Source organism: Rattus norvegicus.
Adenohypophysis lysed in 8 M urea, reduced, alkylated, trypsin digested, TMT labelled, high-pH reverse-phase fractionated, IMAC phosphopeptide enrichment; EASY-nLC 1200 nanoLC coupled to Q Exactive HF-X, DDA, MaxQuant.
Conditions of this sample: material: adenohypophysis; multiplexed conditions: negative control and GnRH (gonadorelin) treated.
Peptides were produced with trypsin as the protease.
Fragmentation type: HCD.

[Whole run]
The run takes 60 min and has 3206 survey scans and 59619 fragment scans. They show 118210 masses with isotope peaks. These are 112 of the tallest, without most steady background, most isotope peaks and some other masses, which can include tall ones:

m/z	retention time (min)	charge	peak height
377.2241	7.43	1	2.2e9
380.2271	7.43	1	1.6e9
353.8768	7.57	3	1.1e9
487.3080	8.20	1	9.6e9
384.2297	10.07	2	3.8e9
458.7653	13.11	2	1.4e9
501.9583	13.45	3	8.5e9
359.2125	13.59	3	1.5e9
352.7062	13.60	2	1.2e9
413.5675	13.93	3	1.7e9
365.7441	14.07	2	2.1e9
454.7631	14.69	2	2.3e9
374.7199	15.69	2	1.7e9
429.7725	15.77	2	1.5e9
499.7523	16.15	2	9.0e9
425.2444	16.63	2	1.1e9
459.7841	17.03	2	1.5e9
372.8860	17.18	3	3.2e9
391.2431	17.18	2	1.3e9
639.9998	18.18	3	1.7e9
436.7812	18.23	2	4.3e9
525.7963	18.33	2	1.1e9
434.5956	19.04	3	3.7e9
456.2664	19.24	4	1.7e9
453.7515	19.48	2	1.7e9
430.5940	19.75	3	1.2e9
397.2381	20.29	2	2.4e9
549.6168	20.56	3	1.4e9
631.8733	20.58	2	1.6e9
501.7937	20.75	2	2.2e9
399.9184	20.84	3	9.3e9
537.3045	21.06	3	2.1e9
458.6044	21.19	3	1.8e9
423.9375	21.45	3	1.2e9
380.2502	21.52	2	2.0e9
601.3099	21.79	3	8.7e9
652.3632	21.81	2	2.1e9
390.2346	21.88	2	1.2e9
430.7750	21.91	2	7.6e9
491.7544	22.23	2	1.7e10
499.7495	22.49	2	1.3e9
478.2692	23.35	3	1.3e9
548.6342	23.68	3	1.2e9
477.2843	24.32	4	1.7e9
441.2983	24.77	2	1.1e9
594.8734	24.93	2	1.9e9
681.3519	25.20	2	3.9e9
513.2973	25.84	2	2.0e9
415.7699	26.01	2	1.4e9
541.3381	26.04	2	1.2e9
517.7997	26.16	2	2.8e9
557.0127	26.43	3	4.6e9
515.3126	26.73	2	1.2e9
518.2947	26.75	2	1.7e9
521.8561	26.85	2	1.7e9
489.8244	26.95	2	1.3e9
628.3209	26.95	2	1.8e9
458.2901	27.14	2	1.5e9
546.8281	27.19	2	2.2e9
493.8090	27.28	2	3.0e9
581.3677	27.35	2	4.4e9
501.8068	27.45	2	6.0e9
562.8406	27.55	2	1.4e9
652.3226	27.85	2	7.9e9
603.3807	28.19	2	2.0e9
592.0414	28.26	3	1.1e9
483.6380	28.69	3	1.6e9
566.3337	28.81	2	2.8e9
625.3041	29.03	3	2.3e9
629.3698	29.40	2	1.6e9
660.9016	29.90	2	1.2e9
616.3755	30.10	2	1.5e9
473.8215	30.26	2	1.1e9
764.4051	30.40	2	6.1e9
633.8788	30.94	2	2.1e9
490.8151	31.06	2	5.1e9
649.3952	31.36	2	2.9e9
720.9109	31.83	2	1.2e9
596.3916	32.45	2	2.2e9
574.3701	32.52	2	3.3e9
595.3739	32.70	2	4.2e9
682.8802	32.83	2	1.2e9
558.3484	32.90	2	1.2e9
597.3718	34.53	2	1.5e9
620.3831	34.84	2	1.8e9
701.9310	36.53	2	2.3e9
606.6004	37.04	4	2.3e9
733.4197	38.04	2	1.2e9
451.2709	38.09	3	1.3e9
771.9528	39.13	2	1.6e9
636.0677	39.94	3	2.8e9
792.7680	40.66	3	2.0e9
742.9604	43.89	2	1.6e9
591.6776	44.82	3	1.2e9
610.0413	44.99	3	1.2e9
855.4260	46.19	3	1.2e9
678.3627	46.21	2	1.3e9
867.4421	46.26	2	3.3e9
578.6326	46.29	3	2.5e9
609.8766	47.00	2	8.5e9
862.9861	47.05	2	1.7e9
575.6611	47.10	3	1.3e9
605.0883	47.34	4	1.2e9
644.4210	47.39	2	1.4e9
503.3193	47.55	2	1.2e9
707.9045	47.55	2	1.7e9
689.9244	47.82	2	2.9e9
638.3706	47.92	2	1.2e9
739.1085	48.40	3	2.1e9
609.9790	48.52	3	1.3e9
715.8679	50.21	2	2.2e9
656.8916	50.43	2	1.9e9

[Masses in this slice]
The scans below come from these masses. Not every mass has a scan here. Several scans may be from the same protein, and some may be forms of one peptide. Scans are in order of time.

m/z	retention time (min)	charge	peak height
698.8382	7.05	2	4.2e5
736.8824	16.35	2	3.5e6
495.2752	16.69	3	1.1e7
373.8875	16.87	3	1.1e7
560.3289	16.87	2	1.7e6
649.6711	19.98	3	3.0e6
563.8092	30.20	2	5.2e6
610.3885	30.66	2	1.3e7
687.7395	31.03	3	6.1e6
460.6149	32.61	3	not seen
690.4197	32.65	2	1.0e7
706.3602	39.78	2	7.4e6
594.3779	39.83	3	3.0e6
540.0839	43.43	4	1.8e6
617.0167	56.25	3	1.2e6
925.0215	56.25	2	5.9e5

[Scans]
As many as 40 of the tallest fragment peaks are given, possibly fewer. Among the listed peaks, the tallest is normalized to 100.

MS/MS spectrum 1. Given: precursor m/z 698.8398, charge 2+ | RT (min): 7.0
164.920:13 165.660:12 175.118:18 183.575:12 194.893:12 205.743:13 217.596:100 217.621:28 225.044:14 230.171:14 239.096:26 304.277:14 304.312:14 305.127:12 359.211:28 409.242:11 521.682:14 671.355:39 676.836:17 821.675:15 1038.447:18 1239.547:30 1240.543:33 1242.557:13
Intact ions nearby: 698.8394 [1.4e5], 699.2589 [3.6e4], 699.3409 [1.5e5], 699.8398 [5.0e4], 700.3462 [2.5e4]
First choice: not identified

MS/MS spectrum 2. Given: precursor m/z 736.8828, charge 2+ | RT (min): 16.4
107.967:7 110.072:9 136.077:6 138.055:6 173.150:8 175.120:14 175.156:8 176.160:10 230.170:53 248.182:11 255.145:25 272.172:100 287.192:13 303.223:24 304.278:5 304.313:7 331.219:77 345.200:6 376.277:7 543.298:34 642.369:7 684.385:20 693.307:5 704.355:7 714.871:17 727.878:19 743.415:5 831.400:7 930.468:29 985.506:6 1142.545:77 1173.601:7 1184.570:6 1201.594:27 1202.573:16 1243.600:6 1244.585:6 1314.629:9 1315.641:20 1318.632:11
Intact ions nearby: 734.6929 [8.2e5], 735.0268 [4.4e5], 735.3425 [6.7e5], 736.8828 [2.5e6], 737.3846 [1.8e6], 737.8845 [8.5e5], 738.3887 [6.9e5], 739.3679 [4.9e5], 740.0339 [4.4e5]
First choice: [TMT6plex]-TPDVTQNSEPR - very strong
Peak identities: 175.120: y1; 272.172: y2; 831.400: y7; 930.468: y8; 1142.545: y10; 331.219: b1; 543.298: b3; 642.369: b4; 743.415: b5; 985.506: b7; 1201.594: b9; 255.145: y2-NH3; 1184.570: b9-NH3; 303.223: a1; 1173.601: a9; 727.878: prec-H2O^2+; 230.170: whole tag

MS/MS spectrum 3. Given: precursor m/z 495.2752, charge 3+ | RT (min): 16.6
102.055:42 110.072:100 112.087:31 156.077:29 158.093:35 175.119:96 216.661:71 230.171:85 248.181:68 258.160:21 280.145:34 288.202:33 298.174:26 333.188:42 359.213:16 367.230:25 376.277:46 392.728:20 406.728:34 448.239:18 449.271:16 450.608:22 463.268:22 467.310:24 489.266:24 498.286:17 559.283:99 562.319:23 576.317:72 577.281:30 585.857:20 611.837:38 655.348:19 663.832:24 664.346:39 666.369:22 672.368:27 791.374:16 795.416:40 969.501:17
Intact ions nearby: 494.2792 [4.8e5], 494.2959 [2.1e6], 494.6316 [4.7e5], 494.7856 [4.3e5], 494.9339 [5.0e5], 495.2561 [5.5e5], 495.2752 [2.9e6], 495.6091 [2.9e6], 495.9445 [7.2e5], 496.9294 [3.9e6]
First choice: [TMT6plex]-ERPAELPEASR - very strong
Peak identities: 175.119: y1; 333.188: y3; 559.283: y5; 280.145: y5^2+; 672.368: y6; 969.501: y9; 359.213: b1; 258.160: b2^2+; 406.728: b5^2+; 463.268: b6^2+; 576.317: b8^2+; 611.837: b9^2+; 655.348: b10^2+; 158.093: y1-NH3; 498.286: b2-NH3; 298.174: b3-NH3^2+; 795.416: b5-NH3; 489.266: prec-H2O^3+; 102.055: E immonium; 112.087: R-NH3 immonium; 230.171: whole tag

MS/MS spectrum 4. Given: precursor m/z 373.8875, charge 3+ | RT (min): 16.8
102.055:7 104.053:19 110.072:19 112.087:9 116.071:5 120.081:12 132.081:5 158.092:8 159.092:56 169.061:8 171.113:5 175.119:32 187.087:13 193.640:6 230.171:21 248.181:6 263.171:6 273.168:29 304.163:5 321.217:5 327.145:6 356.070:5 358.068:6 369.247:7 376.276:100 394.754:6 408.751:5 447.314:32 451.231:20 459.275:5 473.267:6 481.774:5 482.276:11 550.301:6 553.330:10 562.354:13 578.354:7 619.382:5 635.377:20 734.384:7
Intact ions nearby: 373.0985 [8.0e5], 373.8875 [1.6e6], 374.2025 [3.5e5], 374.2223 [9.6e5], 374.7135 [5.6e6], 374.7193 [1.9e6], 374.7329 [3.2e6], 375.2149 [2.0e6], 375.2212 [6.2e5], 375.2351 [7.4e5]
First choice: [TMT6plex]-RPSVFER - very strong
Peak identities: 175.119: y1; 304.163: y2; 451.231: y3; 550.301: y4; 734.384: y6; 193.640: b1^2+; 408.751: b5^2+; 473.267: b6^2+; 158.092: y1-NH3; 553.330: b3-NH3; 102.055: E immonium; 112.087: R-NH3 immonium; 120.081: F immonium; 230.171: whole tag

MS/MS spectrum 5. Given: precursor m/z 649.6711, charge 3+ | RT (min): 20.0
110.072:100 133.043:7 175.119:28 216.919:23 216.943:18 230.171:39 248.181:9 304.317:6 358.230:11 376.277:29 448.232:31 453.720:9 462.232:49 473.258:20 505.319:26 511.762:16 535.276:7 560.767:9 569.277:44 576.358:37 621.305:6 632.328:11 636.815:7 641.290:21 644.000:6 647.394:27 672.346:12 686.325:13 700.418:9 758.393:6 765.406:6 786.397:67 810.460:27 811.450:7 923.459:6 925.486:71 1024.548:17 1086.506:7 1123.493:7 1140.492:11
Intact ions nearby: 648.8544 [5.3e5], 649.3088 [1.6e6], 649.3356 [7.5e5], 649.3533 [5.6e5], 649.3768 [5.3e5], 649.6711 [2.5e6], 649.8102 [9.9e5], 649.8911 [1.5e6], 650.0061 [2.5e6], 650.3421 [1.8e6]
First choice: [TMT6plex]-QN[Deamidated]GAANHVDYAAEK[TMT6plex] - very strong
Peak identities: 376.277: y1; 505.319: y2; 576.358: y3; 647.394: y4; 810.460: y5; 925.486: y6; 1024.548: y7; 358.230: b1; 473.258: b2; 672.346: b5; 786.397: b6; 923.459: b7; 462.232: b7^2+; 511.762: b8^2+; 569.277: b9^2+; 686.325: b11^2+; 453.720: b7-NH3^2+; 560.767: b9-NH3^2+; 644.000: prec-NH3^3+; 110.072: H immonium; 230.171: whole tag

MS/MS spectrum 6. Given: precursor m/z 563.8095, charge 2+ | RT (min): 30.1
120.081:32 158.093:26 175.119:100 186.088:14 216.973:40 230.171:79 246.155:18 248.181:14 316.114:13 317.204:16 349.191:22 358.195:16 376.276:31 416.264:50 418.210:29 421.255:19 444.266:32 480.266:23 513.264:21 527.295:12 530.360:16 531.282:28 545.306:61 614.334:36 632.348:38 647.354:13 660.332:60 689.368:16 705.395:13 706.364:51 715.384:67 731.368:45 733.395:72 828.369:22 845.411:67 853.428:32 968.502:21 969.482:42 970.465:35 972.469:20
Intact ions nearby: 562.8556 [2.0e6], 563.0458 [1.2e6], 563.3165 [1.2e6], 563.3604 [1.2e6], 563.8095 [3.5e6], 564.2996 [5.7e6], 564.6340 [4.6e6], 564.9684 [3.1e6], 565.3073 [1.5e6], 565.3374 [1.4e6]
First choice: [TMT6plex]-SYPEFVR - strong
Peak identities: 175.119: y1; 421.255: y3; 647.354: y5; 317.204: b1; 480.266: b2; 706.364: b4; 853.428: b5; 158.093: y1-NH3; 120.081: F immonium; 230.171: whole tag

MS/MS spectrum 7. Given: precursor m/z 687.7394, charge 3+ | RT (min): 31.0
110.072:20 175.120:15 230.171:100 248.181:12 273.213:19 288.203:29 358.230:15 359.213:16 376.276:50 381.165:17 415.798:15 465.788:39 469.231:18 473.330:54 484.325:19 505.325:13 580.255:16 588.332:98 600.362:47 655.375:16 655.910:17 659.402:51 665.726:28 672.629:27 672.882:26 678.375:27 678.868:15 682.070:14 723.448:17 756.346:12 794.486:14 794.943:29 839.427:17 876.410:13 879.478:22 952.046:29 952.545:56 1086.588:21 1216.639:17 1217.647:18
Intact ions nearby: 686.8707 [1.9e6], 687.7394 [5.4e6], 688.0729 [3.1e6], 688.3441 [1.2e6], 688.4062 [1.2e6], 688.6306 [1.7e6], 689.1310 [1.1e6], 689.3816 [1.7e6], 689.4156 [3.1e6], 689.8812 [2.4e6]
First choice: [TMT6plex]-ETC[Carbamidomethyl]QQLLEK[TMT6plex]PK[TMT6plex] - very strong
Peak identities: 376.276: y1; 473.330: y2; 415.798: y3^2+; 359.213: b1; 876.410: b5; 794.943: b9^2+; 682.070: prec-NH3^3+; 230.171: whole tag

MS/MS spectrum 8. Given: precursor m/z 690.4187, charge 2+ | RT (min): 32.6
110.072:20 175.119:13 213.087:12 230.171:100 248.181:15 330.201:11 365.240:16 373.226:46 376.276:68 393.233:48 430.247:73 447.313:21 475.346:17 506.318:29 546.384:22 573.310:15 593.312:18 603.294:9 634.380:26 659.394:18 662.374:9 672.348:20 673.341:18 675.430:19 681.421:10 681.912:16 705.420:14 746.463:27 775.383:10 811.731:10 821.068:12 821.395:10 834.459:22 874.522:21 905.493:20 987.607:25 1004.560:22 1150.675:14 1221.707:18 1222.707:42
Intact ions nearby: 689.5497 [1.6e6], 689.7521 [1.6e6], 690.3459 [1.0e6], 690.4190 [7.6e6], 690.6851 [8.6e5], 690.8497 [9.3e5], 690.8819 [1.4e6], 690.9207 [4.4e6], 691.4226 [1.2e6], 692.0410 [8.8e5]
First choice: [TMT6plex]-YLQAEAVK[TMT6plex] - very strong
Peak identities: 376.276: y1; 475.346: y2; 546.384: y3; 675.430: y4; 746.463: y5; 874.522: y6; 987.607: y7; 393.233: b1; 506.318: b2; 634.380: b3; 705.420: b4; 834.459: b5; 905.493: b6; 1004.560: b7; 365.240: a1; 681.421: prec-H2O^2+; 681.912: prec-NH3^2+; 230.171: whole tag

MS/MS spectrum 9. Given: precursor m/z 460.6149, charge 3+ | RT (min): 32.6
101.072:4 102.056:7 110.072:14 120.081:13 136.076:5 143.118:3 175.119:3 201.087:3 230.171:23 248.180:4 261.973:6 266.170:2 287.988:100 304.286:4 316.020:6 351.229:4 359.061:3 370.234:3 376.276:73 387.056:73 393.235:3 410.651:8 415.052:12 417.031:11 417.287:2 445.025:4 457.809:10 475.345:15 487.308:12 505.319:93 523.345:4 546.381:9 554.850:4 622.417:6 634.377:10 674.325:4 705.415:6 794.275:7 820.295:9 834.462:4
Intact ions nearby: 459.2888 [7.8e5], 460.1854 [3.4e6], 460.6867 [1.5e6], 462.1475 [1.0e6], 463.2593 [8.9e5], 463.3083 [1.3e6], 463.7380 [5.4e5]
The same neutral mass as scan 8, in a different charge state and at about the same time. The peaks in common include scan 8's b1, b3, b4, b5, y1, y2 and y3.
First choice: [TMT6plex]-YLQAEAVK[TMT6plex] - very strong
Peak identities: 376.276: y1; 475.345: y2; 546.381: y3; 393.235: b1; 634.377: b3; 705.415: b4; 834.462: b5; 101.072: Q immonium; 102.056: E immonium; 136.076: Y immonium; 230.171: whole tag

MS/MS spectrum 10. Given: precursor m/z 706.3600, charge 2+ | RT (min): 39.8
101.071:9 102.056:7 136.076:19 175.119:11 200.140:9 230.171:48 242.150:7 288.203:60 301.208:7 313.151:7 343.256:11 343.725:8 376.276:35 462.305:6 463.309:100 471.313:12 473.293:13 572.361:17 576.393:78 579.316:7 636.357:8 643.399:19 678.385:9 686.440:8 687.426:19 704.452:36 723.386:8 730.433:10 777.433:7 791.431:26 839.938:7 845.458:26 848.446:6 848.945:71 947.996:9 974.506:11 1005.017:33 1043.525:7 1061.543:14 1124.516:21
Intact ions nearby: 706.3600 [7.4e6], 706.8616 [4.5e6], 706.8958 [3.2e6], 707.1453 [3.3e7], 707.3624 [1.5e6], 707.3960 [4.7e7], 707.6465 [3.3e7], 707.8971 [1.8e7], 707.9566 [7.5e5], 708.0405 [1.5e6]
First choice: [TMT6plex]-AFMVTDDDIR - strong
Peak identities: 175.119: y1; 288.203: y2; 301.208: b1; 579.316: b3; 678.385: b4; 1124.516: b8; 230.171: whole tag
Probably co-isolated: [TMT6plex]-LQTASDESYK[TMT6plex]DPTNIQLSK[TMT6plex] (4+), giving 376.276: y1; 463.309: y2; 471.313: b2; 572.361: b3; 576.393: y3; 643.399: b4; 704.452: y4; 730.433: b5; 845.458: b6; 974.506: b7

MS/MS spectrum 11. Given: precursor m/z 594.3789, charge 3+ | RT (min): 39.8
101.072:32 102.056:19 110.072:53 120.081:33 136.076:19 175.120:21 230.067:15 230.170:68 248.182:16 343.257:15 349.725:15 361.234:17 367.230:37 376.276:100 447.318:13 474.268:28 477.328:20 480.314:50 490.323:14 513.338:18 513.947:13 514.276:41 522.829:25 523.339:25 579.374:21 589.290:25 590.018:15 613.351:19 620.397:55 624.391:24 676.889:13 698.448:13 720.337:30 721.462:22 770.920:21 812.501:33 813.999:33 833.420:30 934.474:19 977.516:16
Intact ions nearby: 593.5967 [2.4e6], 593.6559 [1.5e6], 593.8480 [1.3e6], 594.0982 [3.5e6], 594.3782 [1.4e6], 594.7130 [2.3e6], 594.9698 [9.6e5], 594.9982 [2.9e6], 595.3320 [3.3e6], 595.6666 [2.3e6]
First choice: [TMT6plex]-K[TMT6plex]LAGSELFTK[TMT6plex] - strong
Peak identities: 376.276: y1; 477.328: y2; 624.391: y3; 522.829: b6^2+; 579.374: b7^2+; 102.056: E immonium; 120.081: F immonium; 230.170: whole tag
Probably co-isolated: [TMT6plex]-HILQQTLMDEGLR (3+), giving 175.120: y1; 474.268: y4; 480.314: b2; 720.337: y6; 721.462: b4; 833.420: y7; 934.474: y8

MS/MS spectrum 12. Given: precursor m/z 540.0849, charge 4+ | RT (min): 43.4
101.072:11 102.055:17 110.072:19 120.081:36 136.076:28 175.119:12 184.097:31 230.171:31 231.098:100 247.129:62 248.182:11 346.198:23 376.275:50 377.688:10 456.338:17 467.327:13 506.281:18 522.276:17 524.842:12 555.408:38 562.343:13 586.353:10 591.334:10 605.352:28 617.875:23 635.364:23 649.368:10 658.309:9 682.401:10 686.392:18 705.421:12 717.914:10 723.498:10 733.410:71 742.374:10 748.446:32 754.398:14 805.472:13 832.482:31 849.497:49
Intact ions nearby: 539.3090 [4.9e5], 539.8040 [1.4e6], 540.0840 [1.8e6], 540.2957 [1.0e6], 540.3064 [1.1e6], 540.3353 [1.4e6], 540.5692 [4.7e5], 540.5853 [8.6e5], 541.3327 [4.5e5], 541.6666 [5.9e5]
First choice: [TMT6plex]-LLVPAAEGEDSLK[TMT6plex]K[TMT6plex] - very strong
Peak identities: 376.275: y1; 467.327: y4^2+; 524.842: y5^2+; 617.875: y7^2+; 682.401: y8^2+; 717.914: y9^2+; 456.338: b2; 555.408: b3; 723.498: b5; 102.055: E immonium; 230.171: whole tag

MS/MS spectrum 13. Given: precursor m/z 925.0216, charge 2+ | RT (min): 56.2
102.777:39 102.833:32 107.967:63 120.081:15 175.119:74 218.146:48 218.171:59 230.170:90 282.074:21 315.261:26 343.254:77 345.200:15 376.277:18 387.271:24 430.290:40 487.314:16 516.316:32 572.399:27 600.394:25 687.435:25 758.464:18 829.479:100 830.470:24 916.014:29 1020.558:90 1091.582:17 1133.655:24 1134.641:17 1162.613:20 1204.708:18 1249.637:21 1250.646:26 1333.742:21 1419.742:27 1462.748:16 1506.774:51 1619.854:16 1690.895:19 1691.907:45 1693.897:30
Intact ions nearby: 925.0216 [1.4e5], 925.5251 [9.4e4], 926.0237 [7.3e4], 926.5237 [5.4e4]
First choice: [TMT6plex]-LSGLSAFDIAEELVR - very strong
Peak identities: 175.119: y1; 387.271: y3; 516.316: y4; 829.479: y7; 1091.582: y9; 1162.613: y10; 1249.637: y11; 1419.742: y13; 1506.774: y14; 343.254: b1; 430.290: b2; 487.314: b3; 600.394: b4; 687.435: b5; 758.464: b6; 1020.558: b8; 1133.655: b9; 1333.742: b11; 1462.748: b12; 315.261: a1; 572.399: a4; 916.014: prec-H2O^2+; 120.081: F immonium; 230.170: whole tag; 1250.646: y11 M+1

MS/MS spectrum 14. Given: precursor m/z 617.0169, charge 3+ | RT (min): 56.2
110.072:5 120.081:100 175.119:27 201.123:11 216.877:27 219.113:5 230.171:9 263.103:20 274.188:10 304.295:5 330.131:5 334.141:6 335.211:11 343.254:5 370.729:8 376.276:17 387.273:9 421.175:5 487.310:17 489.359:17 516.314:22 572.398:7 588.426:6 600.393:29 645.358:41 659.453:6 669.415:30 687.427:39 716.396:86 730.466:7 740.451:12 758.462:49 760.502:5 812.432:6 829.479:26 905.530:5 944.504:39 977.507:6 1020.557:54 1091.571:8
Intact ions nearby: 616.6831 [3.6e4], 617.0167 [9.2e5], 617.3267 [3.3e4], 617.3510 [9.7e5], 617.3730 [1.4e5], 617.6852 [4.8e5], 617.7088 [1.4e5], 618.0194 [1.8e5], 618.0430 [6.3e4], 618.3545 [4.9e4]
The same neutral mass as scan 13, at another charge and at about the same time. The peaks in common include that scan's b5, b6, b8, y1, y3, y4, y7 and y9.
First choice: [TMT6plex]-LSGLSAFDIAEELVR - very strong
Peak identities: 175.119: y1; 274.188: y2; 387.273: y3; 516.314: y4; 645.358: y5; 716.396: y6; 829.479: y7; 944.504: y8; 1091.571: y9; 343.254: b1; 487.310: b3; 600.393: b4; 687.427: b5; 758.462: b6; 905.530: b7; 1020.557: b8; 669.415: b5-H2O; 740.451: b6-H2O; 572.398: a4; 730.466: a6; 201.123: int LS; 219.113: int AF; 263.103: int FD; 330.131: int AEE; 334.141: int AFD; 421.175: int SAFD; 120.081: F immonium; 230.171: whole tag

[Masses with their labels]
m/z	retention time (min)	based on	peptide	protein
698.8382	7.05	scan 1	no label	-
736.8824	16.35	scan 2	[TMT6plex]-TPDVTQNSEPR	Homer1
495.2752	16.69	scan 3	[TMT6plex]-ERPAELPEASR	Riox1
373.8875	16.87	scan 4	[TMT6plex]-RPSVFER	Zc3h13
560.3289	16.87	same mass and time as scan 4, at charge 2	[TMT6plex]-RPSVFER	Zc3h13
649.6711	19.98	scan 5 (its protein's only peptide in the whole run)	[TMT6plex]-QN[Deamidated]GAANHVDYAAEK[TMT6plex]	Slc24a2 (rests on one peptide)
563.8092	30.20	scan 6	[TMT6plex]-SYPEFVR	Riox1
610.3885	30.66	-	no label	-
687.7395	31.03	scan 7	[TMT6plex]-ETC[Carbamidomethyl]QQLLEK[TMT6plex]PK[TMT6plex]	Zc3h13
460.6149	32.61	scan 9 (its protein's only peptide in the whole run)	[TMT6plex]-YLQAEAVK[TMT6plex]	Senp3 (rests on one peptide)
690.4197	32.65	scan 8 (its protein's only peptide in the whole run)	[TMT6plex]-YLQAEAVK[TMT6plex]	Senp3 (rests on one peptide)
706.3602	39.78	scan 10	[TMT6plex]-AFMVTDDDIR	Mbd3
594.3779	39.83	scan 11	[TMT6plex]-K[TMT6plex]LAGSELFTK[TMT6plex]	Zc3h13
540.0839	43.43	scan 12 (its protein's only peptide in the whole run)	[TMT6plex]-LLVPAAEGEDSLK[TMT6plex]K[TMT6plex]	Qki (rests on one peptide)
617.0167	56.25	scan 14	[TMT6plex]-LSGLSAFDIAEELVR	Mbd3
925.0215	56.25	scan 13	[TMT6plex]-LSGLSAFDIAEELVR	Mbd3

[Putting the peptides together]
- Scans 3 and 6: 2 peptides of Ribosomal oxygenase 1 (Riox1, D3ZU57). These scans cover residues 77-87 and 557-563 of its 597 residues.
- Scans 4, 7 and 11: 3 peptides of Zinc finger CCCH type containing 13 (Zc3h13, E9PSN4). These scans cover residues 23-29, 1595-1604 and 1607-1617 of its 1728 residues.
- Scans 10, 13 and 14: 2 peptides of Methyl-CpG binding domain protein 3 (Mbd3, F7EY92). These scans cover residues 171-185 and 245-254 of its 314 residues.